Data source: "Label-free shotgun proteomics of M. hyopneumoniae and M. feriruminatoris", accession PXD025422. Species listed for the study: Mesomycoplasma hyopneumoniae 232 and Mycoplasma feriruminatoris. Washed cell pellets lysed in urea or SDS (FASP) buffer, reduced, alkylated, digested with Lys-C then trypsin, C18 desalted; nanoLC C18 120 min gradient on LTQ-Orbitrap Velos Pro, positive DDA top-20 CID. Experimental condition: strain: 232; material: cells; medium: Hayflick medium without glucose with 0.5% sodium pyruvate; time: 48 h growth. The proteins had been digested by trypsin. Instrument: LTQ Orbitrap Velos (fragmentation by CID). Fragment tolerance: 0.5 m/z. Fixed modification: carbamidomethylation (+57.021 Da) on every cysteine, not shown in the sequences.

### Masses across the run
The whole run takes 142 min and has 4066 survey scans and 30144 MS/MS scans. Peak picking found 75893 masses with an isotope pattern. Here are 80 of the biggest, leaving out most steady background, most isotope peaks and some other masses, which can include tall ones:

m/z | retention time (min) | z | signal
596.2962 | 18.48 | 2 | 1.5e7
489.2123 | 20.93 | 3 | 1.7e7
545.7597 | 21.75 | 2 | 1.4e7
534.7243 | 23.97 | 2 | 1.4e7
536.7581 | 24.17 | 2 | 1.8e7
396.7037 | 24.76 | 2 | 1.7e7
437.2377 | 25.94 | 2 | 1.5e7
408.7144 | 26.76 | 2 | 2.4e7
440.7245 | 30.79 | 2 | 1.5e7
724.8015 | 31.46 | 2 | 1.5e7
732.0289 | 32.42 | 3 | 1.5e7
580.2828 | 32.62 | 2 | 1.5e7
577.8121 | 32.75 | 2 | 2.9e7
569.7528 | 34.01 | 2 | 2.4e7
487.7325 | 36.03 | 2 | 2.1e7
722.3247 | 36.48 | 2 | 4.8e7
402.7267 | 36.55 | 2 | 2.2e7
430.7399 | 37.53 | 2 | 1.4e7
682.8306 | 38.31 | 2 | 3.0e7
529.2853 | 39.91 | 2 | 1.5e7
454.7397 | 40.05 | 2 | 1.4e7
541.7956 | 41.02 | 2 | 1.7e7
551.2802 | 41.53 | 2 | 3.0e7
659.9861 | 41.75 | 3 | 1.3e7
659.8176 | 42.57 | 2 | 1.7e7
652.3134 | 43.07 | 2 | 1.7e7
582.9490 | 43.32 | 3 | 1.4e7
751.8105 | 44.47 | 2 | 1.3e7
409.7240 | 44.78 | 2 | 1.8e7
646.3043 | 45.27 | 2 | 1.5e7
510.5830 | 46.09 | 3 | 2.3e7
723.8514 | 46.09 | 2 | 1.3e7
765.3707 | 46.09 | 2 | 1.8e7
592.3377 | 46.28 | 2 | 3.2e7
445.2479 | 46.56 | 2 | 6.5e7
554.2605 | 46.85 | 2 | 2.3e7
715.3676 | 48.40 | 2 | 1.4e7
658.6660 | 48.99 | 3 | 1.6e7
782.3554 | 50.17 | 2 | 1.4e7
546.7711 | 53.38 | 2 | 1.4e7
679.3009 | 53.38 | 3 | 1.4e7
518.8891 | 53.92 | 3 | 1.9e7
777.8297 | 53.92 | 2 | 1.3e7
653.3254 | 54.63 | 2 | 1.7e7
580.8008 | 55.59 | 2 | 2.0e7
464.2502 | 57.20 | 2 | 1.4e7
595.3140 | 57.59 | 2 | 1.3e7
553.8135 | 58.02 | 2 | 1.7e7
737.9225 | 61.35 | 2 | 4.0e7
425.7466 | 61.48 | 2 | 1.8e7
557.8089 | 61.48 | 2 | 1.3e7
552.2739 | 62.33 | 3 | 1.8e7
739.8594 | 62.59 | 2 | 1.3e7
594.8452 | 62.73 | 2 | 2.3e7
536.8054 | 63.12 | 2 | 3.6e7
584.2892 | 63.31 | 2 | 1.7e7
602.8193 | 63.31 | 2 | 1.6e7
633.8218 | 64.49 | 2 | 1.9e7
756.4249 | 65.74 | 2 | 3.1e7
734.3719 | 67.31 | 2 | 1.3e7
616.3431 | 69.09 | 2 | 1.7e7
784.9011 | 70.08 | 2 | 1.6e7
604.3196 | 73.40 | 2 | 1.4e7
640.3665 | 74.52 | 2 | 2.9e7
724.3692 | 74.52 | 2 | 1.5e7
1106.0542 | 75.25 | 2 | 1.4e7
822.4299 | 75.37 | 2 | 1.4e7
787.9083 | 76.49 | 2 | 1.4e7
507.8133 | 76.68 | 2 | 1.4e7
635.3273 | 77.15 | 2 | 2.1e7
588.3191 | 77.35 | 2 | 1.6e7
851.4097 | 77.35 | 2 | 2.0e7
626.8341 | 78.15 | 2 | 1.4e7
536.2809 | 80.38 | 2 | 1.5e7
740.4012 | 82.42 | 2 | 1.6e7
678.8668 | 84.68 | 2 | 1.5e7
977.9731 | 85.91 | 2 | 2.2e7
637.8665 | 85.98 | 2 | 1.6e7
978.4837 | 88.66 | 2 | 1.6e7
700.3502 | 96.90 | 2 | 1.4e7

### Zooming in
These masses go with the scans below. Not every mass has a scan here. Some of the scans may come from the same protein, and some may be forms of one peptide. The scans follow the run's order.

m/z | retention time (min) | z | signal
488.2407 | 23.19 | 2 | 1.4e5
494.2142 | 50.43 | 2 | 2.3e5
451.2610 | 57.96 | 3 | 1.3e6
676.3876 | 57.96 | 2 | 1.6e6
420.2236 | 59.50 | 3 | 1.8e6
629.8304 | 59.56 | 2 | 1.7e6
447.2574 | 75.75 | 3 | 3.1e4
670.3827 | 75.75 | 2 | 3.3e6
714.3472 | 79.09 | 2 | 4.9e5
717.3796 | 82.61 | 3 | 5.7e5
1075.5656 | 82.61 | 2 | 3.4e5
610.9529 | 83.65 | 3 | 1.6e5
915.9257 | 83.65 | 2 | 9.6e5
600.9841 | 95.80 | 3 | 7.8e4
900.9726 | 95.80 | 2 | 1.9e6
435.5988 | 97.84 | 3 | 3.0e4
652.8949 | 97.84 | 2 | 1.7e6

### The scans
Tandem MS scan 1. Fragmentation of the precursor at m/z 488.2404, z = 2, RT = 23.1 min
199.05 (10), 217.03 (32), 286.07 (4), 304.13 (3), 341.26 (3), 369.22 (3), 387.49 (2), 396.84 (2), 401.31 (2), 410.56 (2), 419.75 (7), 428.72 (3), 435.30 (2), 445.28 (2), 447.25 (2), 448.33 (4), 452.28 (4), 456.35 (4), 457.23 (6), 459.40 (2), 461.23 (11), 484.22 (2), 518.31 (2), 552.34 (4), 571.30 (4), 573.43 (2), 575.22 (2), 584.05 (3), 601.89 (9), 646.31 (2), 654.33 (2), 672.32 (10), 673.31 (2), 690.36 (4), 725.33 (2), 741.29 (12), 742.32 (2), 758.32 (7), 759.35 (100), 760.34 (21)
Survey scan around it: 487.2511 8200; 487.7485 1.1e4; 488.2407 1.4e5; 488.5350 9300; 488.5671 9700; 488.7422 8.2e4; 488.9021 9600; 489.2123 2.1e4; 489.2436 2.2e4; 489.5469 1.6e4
Peak assignments: 759.35 is y6, 217.03 is b2 +TD, 741.29 is y6-H2O, 199.05 is b2-H2O, 760.34 is y6 iso1
Candidate sequences: {"TDLENQQK": "about even, 45%"}

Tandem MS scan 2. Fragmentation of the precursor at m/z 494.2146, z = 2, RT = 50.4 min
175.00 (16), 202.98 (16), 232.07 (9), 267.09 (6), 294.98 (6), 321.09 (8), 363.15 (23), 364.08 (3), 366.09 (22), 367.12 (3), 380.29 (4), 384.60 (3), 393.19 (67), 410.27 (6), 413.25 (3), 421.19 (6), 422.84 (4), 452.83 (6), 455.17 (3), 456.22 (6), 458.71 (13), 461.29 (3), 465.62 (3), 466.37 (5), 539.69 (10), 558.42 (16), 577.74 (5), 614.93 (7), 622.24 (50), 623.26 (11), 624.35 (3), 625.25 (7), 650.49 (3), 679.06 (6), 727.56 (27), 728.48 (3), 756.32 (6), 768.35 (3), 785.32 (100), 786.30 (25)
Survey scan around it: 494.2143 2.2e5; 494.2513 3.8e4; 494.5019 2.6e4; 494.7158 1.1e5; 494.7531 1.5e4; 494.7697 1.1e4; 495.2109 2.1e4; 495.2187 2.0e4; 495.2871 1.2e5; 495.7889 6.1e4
Peak assignments: 232.07 is y2 +GR, 363.15 is y3 +M, 622.24 is y5 +MQ, 785.32 is y6 +Y, 393.19 is y6 2+, 458.71 is y7 2+ +M, 202.98 is b2 +AM, 366.09 is b3 +Y, 625.25 is b5 +MQ, 756.32 is b6 +M, 768.35 is y6-NH3, 175.00 is y1 or a2, 364.08 is y3 iso1, 367.12 is b3 iso1, 623.26 is y5 iso1, 786.30 is y6 iso1
Candidate sequences: {"AMYMQMGR": "almost certain, 99%"}

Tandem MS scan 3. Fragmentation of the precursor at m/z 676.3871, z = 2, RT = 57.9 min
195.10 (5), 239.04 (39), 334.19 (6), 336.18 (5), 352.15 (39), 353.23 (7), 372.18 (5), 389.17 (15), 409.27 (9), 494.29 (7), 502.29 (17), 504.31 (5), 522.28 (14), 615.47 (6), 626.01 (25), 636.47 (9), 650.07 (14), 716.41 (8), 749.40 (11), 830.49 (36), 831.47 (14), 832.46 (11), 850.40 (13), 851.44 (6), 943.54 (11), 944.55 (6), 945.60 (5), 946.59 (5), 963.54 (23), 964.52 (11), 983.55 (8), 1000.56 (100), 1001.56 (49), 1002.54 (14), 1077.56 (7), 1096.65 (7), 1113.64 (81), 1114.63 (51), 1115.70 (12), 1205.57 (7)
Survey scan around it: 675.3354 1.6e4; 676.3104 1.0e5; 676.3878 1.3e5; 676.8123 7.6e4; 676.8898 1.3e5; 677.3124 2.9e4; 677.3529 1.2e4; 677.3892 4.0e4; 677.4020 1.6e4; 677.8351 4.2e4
Peak assignments: 389.17 is y3 +NQK, 502.29 is y4 +I, 615.47 is y5 +I, 716.41 is y6 +T, 830.49 is y7 +N, 943.54 is y8 +I, 1000.56 is y9 +G, 1113.64 is y10 +I, 626.01 is y11 2+ +H, 239.04 is b2 +TH, 352.15 is b3 +I, 409.27 is b4 +G, 522.28 is b5 +I, 636.47 is b6 +N, 850.40 is b8 +TI, 963.54 is b9 +I, 1077.56 is b10 +N, 1205.57 is b11 +Q, 372.18 is y3-NH3, 983.55 is y9-NH3, 1096.65 is y10-NH3, 334.19 is b3-H2O, 504.31 is b5-H2O, 494.29 is a5, 353.23 is b3 iso1, 831.47 is y7 iso1, 851.44 is b8 iso1, 944.55 is y8 iso1, 964.52 is b9 iso1, 1001.56 is y9 iso1, 1114.63 is y10 iso1
Candidate sequences: {"THIGINTIINQK": "almost certain, 99%"}

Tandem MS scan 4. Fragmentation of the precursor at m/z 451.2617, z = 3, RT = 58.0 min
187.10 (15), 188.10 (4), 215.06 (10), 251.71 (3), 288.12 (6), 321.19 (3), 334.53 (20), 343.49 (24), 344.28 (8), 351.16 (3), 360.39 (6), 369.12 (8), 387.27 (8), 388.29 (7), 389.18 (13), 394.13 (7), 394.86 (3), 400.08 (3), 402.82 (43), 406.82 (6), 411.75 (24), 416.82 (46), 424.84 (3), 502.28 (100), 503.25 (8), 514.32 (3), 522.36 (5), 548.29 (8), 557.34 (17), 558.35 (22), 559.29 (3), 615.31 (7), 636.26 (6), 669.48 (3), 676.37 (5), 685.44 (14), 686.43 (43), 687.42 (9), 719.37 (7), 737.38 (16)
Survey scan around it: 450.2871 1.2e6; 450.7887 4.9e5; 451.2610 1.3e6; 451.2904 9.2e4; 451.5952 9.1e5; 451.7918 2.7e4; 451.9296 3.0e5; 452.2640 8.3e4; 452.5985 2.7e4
Same neutral mass as scan 3, at another charge and at about the same time. Shared peaks include that scan's b5, b6, y3, y4 and y5.
Peak assignments: 389.18 is y3 +NQK, 502.28 is y4 +I, 251.71 is y4 2+, 615.31 is y5 +I, 557.34 is y10 2+, 522.36 is b5, 636.26 is b6 +N, 737.38 is b7 +T, 369.12 is b7 2+, 719.37 is b7-H2O, 416.82 is b8-H2O 2+, 503.25 is y4 iso1
Candidate sequences: {"THIGINTIINQK": "almost certain, 99%"}

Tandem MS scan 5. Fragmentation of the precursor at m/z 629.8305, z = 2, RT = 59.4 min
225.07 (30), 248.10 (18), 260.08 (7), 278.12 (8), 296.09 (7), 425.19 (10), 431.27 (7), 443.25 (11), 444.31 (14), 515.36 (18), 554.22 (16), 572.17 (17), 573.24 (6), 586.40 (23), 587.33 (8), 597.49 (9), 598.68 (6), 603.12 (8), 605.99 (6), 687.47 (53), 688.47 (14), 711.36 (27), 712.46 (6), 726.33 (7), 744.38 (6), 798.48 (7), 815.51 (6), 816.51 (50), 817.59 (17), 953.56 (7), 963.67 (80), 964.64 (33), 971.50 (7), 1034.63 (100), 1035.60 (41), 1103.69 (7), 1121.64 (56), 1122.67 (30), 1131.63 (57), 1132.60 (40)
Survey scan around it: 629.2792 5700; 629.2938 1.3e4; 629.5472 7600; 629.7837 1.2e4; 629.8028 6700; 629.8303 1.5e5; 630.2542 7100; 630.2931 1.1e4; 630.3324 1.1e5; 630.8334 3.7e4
Peak assignments: 444.31 is y4, 515.36 is y5 +A, 586.40 is y6 +A, 687.47 is y7 +T, 816.51 is y8 +E, 963.67 is y9 +F, 1034.63 is y10 +A, 1121.64 is y11 +S, 225.07 is b2 +HS, 296.09 is b3 +A, 443.25 is b4 +F, 572.17 is b5 +E, 744.38 is b7 +TA, 815.51 is b8 +A, 971.50 is b10 +GV, 798.48 is y8-H2O, 1103.69 is y11-H2O, 278.12 is b3-H2O, 425.19 is b4-H2O, 554.22 is b5-H2O, 726.33 is b7-H2O, 953.56 is b10-H2O, 573.24 is b5 iso1, 587.33 is y6 iso1, 688.47 is y7 iso1, 817.59 is y8 iso1, 964.64 is y9 iso1, 1035.60 is y10 iso1, 1122.67 is y11 iso1
Candidate sequences: {"HSAFETAAGVLR": "almost certain, 99%"}

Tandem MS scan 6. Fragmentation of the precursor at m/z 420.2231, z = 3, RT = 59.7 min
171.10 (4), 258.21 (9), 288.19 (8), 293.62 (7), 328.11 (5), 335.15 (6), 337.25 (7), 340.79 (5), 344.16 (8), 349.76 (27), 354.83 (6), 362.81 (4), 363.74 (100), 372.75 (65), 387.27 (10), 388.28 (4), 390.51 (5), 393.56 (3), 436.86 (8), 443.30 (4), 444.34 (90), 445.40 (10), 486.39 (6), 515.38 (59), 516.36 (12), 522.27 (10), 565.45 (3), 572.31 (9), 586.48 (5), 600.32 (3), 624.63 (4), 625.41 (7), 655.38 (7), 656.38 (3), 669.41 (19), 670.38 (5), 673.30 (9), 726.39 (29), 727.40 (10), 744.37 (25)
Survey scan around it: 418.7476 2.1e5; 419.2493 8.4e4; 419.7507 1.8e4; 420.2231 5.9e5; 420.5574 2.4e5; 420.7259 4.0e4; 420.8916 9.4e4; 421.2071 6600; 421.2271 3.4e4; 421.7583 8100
The same neutral mass as scan 5, at another charge and at about the same time. Recurring here: scan 5's b4, b5, b7, y4, y5 and y6.
Peak assignments: 288.19 is y2 +LR, 387.27 is y3 +V, 444.34 is y4 +G, 515.38 is y5 +A, 258.21 is y5 2+, 586.48 is y6 +A, 293.62 is y6 2+, 344.16 is y7 2+ +T, 443.30 is b4, 572.31 is b5 +E, 673.30 is b6 +T, 337.25 is b6 2+, 744.37 is b7 +A, 372.75 is b7 2+, 436.86 is b9 2+ +AG, 486.39 is b10 2+ +V, 669.41 is y7-H2O, 655.38 is b6-H2O, 726.39 is b7-H2O, 363.74 is b7-H2O 2+, 388.28 is y3 iso1, 445.40 is y4 iso1, 516.36 is y5 iso1, 656.38 is b6-H2O iso1, 727.40 is b7-H2O iso1
Candidate sequences: {"HSAFETAAGVLR": "almost certain, 99%"}

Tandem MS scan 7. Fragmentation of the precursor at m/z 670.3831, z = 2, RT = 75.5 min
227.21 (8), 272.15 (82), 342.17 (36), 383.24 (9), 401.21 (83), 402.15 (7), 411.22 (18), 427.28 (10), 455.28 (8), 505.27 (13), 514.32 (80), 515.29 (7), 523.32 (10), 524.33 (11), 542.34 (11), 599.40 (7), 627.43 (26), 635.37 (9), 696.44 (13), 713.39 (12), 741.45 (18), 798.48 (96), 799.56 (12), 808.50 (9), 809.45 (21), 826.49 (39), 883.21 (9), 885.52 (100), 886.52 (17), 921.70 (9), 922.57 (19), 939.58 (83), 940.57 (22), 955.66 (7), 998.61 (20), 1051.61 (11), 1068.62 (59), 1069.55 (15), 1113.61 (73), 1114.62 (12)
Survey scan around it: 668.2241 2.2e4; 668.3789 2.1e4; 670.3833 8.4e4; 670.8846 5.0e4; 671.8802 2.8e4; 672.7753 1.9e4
Peak assignments: 272.15 is y2 +PR, 401.21 is y3 +E, 514.32 is y4 +I, 627.43 is y5 +I, 741.45 is y6 +N, 798.48 is y7 +G, 885.52 is y8 +S, 998.61 is y9 +L, 1113.61 is y10 +D, 227.21 is b2 +II, 342.17 is b3 +D, 455.28 is b4 +L, 542.34 is b5 +S, 599.40 is b6 +G, 713.39 is b7 +N, 826.49 is b8 +I, 939.58 is b9 +I, 1068.62 is b10 +E, 383.24 is y3-H2O, 524.33 is b5-H2O, 696.44 is b7-NH3, 808.50 is b8-H2O, 809.45 is b8-NH3, 922.57 is b9-NH3, 1051.61 is b10-NH3, 427.28 is a4, 402.15 is y3 iso1, 515.29 is y4 iso1, 799.56 is y7 iso1, 886.52 is y8 iso1, 940.57 is b9 iso1, 1069.55 is b10 iso1, 1114.62 is y10 iso1
Candidate sequences: {"IIDLSGNIIEPR": "almost certain, 99%"}

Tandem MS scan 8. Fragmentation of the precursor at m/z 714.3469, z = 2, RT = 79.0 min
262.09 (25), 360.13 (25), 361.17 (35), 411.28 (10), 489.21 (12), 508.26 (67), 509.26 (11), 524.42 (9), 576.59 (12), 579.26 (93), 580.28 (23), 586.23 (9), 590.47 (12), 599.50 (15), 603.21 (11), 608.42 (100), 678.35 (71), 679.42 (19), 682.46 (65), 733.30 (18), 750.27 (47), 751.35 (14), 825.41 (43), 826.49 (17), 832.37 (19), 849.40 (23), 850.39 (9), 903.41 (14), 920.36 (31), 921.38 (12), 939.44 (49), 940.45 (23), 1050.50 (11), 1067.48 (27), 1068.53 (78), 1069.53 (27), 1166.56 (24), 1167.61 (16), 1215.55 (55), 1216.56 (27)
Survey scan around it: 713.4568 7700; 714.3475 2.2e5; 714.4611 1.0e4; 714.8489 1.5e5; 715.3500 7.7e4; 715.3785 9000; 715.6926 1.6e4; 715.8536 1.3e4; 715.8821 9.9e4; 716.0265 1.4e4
Peak assignments: none
Candidate sequences: not identified

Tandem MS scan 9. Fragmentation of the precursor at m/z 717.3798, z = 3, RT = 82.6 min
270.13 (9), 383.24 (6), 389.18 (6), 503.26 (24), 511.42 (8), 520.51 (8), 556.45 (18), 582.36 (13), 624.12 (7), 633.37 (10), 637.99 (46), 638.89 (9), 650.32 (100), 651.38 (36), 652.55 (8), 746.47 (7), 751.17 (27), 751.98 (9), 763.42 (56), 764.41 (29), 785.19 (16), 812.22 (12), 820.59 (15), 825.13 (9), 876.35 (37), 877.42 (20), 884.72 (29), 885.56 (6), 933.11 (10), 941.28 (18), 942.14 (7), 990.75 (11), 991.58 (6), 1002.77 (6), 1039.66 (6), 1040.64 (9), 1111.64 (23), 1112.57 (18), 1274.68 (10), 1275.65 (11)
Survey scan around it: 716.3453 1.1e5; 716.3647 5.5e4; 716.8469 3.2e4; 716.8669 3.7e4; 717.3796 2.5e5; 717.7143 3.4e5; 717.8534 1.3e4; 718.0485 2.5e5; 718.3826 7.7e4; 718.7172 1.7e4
Peak assignments: 389.18 is y3 +NQK, 503.26 is y4 +N, 650.32 is y5 +F, 763.42 is y6 +L, 876.35 is y7 +L, 1039.66 is y8 +Y, 785.19 is y13 2+, 820.59 is y14 2+ +A, 884.72 is y15 2+ +Q, 941.28 is y16 2+ +I, 990.75 is y17 2+ +V, 270.13 is b3 +AVV, 383.24 is b4 +I, 511.42 is b5 +Q, 582.36 is b6 +A, 1111.64 is b11, 556.45 is b11 2+, 1274.68 is b12 +Y, 637.99 is b12 2+, 751.17 is b14 2+ +LL, 1002.77 is b18 2+, 633.37 is y5-NH3, 746.47 is y6-NH3, 520.51 is y8 2+ or b10 2+, 651.38 is y5 iso1, 764.41 is y6 iso1, 877.42 is y7 iso1, 1112.57 is b11 iso1
Candidate sequences: {"AVVIQASQDQAYLLFNNQK": "almost certain, 99%"}

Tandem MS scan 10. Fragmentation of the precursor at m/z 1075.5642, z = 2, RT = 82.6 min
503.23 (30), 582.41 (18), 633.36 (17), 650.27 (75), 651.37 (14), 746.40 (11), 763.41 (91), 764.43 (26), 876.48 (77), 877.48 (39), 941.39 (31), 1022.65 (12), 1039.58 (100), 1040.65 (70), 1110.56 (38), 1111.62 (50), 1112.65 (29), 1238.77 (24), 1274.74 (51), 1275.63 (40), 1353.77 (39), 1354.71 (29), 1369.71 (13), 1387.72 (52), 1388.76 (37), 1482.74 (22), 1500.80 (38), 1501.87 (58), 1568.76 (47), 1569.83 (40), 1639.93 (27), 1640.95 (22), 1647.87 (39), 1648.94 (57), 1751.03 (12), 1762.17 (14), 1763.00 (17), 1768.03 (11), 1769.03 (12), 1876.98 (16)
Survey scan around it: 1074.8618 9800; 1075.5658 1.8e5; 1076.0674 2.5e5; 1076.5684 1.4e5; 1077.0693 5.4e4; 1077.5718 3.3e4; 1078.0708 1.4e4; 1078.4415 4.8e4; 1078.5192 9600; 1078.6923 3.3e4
Same neutral mass as scan 9, at another charge and at about the same time. Recurring here: that scan's b11, b12, y4, y5, y6, y7, y8 and y16 2+.
Peak assignments: 503.23 is y4, 650.27 is y5 +F, 763.41 is y6 +L, 876.48 is y7 +L, 1039.58 is y8 +Y, 1110.56 is y9 +A, 1238.77 is y10 +Q, 1353.77 is y11 +D, 1568.76 is y13 +SQ, 1639.93 is y14 +A, 1768.03 is y15 +Q, 941.39 is y16 2+ +I, 582.41 is b6, 1111.62 is b11, 1274.74 is b12 +Y, 1387.72 is b13 +L, 1500.80 is b14 +L, 1647.87 is b15 +F, 633.36 is y5-NH3, 746.40 is y6-NH3, 1369.71 is b13-H2O, 1482.74 is b14-H2O, 1022.65 is b10-H2O or y8-NH3, 764.43 is y6 iso1, 877.48 is y7 iso1, 1040.65 is y8 iso1, 1112.65 is b11 iso1, 1275.63 is b12 iso1, 1354.71 is y11 iso1, 1388.76 is b13 iso1, 1569.83 is y13 iso1, 1640.95 is y14 iso1, 1769.03 is y15 iso1
Candidate sequences: {"AVVIQASQDQAYLLFNNQK": "almost certain, 99%"}

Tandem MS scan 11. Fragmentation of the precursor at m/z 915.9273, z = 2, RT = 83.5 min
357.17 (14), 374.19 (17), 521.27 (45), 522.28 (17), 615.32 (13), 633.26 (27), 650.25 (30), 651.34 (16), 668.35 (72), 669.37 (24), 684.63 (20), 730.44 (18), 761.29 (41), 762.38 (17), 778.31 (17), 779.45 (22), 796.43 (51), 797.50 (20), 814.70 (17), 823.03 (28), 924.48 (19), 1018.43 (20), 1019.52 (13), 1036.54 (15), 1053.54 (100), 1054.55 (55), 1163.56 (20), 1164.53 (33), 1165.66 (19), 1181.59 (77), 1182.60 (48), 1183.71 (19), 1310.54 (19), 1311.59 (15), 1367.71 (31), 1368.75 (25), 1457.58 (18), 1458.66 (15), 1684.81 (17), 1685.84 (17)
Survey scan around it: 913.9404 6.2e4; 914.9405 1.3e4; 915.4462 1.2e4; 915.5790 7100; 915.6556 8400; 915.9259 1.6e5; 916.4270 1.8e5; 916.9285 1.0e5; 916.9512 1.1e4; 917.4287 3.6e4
Peak assignments: 374.19 is y3 +QVK, 521.27 is y4 +F, 668.35 is y5 +F, 796.43 is y6 +Q, 924.48 is y7 +Q, 1053.54 is y8 +E, 1181.59 is y9 +Q, 1367.71 is y10 +W, 684.63 is y10 2+, 823.03 is y12 2+ +YN, 650.25 is b5, 778.31 is b6 +Q, 1310.54 is b10, 1457.58 is b11 +F, 1684.81 is b13 +QV, 357.17 is y3-NH3, 779.45 is y6-NH3, 1036.54 is y8-NH3, 1164.53 is y9-NH3, 633.26 is b5-NH3, 761.29 is b6-NH3, 1018.43 is b8-NH3, 1163.56 is b9 or y9-H2O, 522.28 is y4 iso1, 669.37 is y5 iso1, 762.38 is b6-NH3 iso1, 797.50 is y6 iso1, 1019.52 is b8-NH3 iso1, 1054.55 is y8 iso1, 1165.66 is y9-NH3 iso1, 1182.60 is y9 iso1, 1311.59 is b10 iso1, 1368.75 is y10 iso1, 1458.66 is b11 iso1, 1685.84 is b13 iso1
Candidate sequences: {"GEYNWQEQQFFQVK": "almost certain, 99%"}

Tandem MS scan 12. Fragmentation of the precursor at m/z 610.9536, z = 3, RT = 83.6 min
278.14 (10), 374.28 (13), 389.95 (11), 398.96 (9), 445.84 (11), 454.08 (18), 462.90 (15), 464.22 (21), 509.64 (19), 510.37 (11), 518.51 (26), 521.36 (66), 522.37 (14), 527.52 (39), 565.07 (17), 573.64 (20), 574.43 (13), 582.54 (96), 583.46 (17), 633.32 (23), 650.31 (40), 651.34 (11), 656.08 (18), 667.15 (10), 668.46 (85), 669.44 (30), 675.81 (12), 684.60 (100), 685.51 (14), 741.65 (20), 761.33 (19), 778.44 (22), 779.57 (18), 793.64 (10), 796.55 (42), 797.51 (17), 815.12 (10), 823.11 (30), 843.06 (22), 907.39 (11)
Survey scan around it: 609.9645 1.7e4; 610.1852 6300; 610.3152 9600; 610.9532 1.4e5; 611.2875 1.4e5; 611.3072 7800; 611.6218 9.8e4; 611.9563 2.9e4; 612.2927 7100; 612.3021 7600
Same neutral mass as scan 11, at another charge and at about the same time. Recurring here: scan 11's b5, y3, y4, y5, y6, y10 2+ and y12 2+.
Peak assignments: 374.28 is y3 +QVK, 521.36 is y4 +F, 668.46 is y5 +F, 796.55 is y6 +Q, 398.96 is y6 2+, 462.90 is y7 2+ +Q, 527.52 is y8 2+ +E, 684.60 is y10 2+ +WQ, 741.65 is y11 2+ +N, 823.11 is y12 2+ +Y, 464.22 is b4, 650.31 is b5 +W, 907.39 is b7 +QE, 582.54 is b9 2+ +QQ, 656.08 is b10 2+ +F, 793.64 is b12 2+ +FQ, 843.06 is b13 2+ +V, 633.32 is b5-NH3, 761.33 is b6-NH3, 518.51 is b8 2+ or y8-H2O 2+, 778.44 is b6 or y6-H2O, 522.37 is y4 iso1, 651.34 is b5 iso1, 669.44 is y5 iso1, 797.51 is y6 iso1
Candidate sequences: {"GEYNWQEQQFFQVK": "almost certain, 99%"}

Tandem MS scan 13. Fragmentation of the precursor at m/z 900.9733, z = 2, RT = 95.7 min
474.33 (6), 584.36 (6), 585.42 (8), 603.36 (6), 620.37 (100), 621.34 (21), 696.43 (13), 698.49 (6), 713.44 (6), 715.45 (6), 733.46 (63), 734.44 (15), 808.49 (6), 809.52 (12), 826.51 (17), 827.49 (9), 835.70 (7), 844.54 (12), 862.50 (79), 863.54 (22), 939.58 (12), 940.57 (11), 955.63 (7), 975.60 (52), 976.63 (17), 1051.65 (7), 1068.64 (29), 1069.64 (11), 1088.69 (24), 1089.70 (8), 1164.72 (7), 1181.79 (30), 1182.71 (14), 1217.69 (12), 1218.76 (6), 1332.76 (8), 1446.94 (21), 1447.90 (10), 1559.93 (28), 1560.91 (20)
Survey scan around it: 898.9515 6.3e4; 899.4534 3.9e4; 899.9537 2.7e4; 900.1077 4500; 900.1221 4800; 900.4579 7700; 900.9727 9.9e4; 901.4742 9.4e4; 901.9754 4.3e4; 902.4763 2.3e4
Peak assignments: 620.37 is y5, 733.46 is y6 +L, 862.50 is y7 +E, 975.60 is y8 +I, 1088.69 is y9 +L, 1217.69 is y10 +E, 1332.76 is y11 +D, 1446.94 is y12 +N, 1559.93 is y13 +I, 584.36 is b5, 713.44 is b6 +E, 826.51 is b7 +L, 939.58 is b8 +I, 1068.64 is b9 +E, 1181.79 is b10 +L, 603.36 is y5-NH3, 715.45 is y6-H2O, 835.70 is y14-H2O 2+, 696.43 is b6-NH3, 808.49 is b7-H2O, 809.52 is b7-NH3, 1051.65 is b9-NH3, 1164.72 is b10-NH3, 844.54 is y7-H2O or y14 2+, 621.34 is y5 iso1, 734.44 is y6 iso1, 827.49 is b7 iso1, 863.54 is y7 iso1, 976.63 is y8 iso1, 1069.64 is b9 iso1, 1089.70 is y9 iso1, 1182.71 is b10 iso1, 1218.76 is y10 iso1, 1447.90 is y12 iso1, 1560.91 is y13 iso1
Candidate sequences: {"IQINDELIELPNFDK": "almost certain, 99%"}

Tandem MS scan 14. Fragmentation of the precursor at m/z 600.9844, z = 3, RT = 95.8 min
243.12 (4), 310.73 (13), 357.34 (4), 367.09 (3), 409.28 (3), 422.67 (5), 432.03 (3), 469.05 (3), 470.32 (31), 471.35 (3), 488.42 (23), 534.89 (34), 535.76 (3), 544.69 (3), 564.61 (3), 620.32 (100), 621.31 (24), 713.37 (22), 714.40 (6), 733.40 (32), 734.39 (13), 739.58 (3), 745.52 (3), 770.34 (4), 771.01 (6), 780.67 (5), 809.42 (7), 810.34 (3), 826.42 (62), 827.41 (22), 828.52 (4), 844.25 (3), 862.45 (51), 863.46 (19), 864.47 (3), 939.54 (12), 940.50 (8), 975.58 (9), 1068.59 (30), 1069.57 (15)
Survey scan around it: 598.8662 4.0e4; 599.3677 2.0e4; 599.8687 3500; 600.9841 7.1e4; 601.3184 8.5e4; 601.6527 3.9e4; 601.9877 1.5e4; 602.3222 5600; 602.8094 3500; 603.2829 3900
The same neutral mass as scan 13, at another charge and at about the same time. The peaks in common include that scan's b6, b7, b8, b9, y5, y6, y7 and y8.
Peak assignments: 409.28 is y3 +FDK, 620.32 is y5 +PN, 310.73 is y5 2+, 733.40 is y6 +L, 862.45 is y7 +E, 432.03 is y7 2+, 975.58 is y8 +I, 488.42 is y8 2+, 544.69 is y9 2+ +L, 780.67 is y13 2+, 713.37 is b6, 826.42 is b7 +L, 939.54 is b8 +I, 470.32 is b8 2+, 1068.59 is b9 +E, 534.89 is b9 2+, 770.34 is b13 2+, 809.42 is b7-NH3, 621.31 is y5 iso1, 714.40 is b6 iso1, 734.39 is y6 iso1, 810.34 is b7-NH3 iso1, 827.41 is b7 iso1, 863.46 is y7 iso1, 940.50 is b8 iso1, 1069.57 is b9 iso1
Candidate sequences: {"IQINDELIELPNFDK": "almost certain, 99%"}

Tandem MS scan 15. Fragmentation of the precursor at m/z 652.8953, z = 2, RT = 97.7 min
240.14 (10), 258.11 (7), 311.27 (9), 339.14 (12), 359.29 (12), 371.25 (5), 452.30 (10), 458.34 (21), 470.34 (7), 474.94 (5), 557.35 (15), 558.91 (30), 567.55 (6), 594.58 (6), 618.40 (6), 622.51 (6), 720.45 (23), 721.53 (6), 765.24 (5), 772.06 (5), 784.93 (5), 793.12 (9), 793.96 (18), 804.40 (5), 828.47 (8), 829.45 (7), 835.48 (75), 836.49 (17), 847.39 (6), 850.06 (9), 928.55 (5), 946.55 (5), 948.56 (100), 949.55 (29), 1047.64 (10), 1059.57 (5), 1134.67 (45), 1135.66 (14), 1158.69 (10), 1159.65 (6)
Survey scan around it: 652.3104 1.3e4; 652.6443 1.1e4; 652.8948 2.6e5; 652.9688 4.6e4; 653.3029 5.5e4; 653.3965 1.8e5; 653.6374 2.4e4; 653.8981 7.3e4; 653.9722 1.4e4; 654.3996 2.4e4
Peak assignments: 359.29 is y3 +LVK, 458.34 is y4 +V, 557.35 is y5 +V, 720.45 is y6 +Y, 835.48 is y7 +D, 948.56 is y8 +L, 474.94 is y8 2+, 1047.64 is y9 +V, 1134.67 is y10 +S, 258.11 is b3 +VAS, 470.34 is b5 +VL, 847.39 is b8 +DYV, 946.55 is b9 +V, 1059.57 is b10 +L, 1158.69 is b11 +V, 558.91 is y10-H2O 2+, 240.14 is b3-H2O, 339.14 is b4-H2O, 452.30 is b5-H2O, 928.55 is b9-H2O, 721.53 is y6 iso1, 836.49 is y7 iso1, 949.55 is y8 iso1, 1135.66 is y10 iso1, 1159.65 is b11 iso1
Candidate sequences: {"VASVLDYVVLVK": "almost certain, 99%"}

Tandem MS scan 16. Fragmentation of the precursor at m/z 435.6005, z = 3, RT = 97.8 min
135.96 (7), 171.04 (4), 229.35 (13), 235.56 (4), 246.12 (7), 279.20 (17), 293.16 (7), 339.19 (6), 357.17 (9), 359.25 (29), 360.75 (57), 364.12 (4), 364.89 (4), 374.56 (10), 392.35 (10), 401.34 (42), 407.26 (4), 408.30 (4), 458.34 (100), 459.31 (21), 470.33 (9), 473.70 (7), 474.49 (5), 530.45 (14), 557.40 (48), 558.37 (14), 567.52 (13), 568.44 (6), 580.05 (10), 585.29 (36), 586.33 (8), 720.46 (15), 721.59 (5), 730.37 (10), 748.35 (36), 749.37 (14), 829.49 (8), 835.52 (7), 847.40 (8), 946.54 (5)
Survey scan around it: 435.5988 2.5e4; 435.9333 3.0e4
The same neutral mass as scan 15, in a different charge state and at about the same time. Recurring here: scan 15's b5, b8, b9, y3, y4, y5, y6 and y7.
Peak assignments: 246.12 is y2 +VK, 359.25 is y3 +L, 458.34 is y4 +V, 557.40 is y5 +V, 279.20 is y5 2+, 720.46 is y6 +Y, 360.75 is y6 2+, 835.52 is y7 +D, 171.04 is b2 +VA, 357.17 is b4 +SV, 470.33 is b5 +L, 585.29 is b6 +D, 293.16 is b6 2+, 748.35 is b7 +Y, 374.56 is b7 2+, 847.40 is b8 +V, 946.54 is b9 +V, 473.70 is b9 2+, 530.45 is b10 2+ +L, 580.05 is b11 2+ +V, 339.19 is b4-H2O, 730.37 is b7-H2O, 829.49 is b8-H2O, 135.96 is imm(Y), 459.31 is y4 iso1, 558.37 is y5 iso1, 586.33 is b6 iso1, 721.59 is y6 iso1, 749.37 is b7 iso1
Candidate sequences: {"VASVLDYVVLVK": "almost certain, 99%"}

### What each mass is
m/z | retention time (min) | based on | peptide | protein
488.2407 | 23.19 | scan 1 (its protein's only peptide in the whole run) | TDLENQQK (only a guess) | PTS system, N-acetylglucosamine-specific II ABC component (Q4A7F2), if the peptide is right (rests on one peptide)
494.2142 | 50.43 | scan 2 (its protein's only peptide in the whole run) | AMYMQMGR | mhp614 (rests on one peptide)
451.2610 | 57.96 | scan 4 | THIGINTIINQK | ATP F0F1 synthase subunit alpha (A0ABD4SWP4)
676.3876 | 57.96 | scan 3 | THIGINTIINQK | ATP F0F1 synthase subunit alpha (A0ABD4SWP4)
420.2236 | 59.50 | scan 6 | HSAFETAAGVLR | ATP F0F1 synthase subunit alpha (A0ABD4SWP4)
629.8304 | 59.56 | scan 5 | HSAFETAAGVLR | ATP F0F1 synthase subunit alpha (A0ABD4SWP4)
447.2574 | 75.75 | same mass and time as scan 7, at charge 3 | IIDLSGNIIEPR | ATP F0F1 synthase subunit alpha (A0ABD4SWP4)
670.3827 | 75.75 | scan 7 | IIDLSGNIIEPR | ATP F0F1 synthase subunit alpha (A0ABD4SWP4)
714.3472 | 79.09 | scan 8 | no label | -
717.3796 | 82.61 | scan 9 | AVVIQASQDQAYLLFNNQK | ATP F0F1 synthase subunit alpha (A0ABD4SWP4)
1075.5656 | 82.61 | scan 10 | AVVIQASQDQAYLLFNNQK | ATP F0F1 synthase subunit alpha (A0ABD4SWP4)
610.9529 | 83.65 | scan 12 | GEYNWQEQQFFQVK | ATP F0F1 synthase subunit alpha (A0ABD4SWP4)
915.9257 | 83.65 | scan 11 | GEYNWQEQQFFQVK | ATP F0F1 synthase subunit alpha (A0ABD4SWP4)
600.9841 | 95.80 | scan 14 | IQINDELIELPNFDK | ATP F0F1 synthase subunit alpha (A0ABD4SWP4)
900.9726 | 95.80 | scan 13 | IQINDELIELPNFDK | ATP F0F1 synthase subunit alpha (A0ABD4SWP4)
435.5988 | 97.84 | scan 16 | VASVLDYVVLVK | ATP F0F1 synthase subunit alpha (A0ABD4SWP4)
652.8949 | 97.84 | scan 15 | VASVLDYVVLVK | ATP F0F1 synthase subunit alpha (A0ABD4SWP4)

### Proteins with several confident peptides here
- Scans 3, 4, 5, 6, 7, 9, 10, 11, 12, 13, 14, 15 and 16: 7 peptides of ATP F0F1 synthase subunit alpha (FEF30_02985, A0ABD4SWP4, Mesomycoplasma hyopneumoniae). These scans cover residues 5-30, 37-55, 58-72, 83-94, 106-117 and 155-166 of its 512 residues.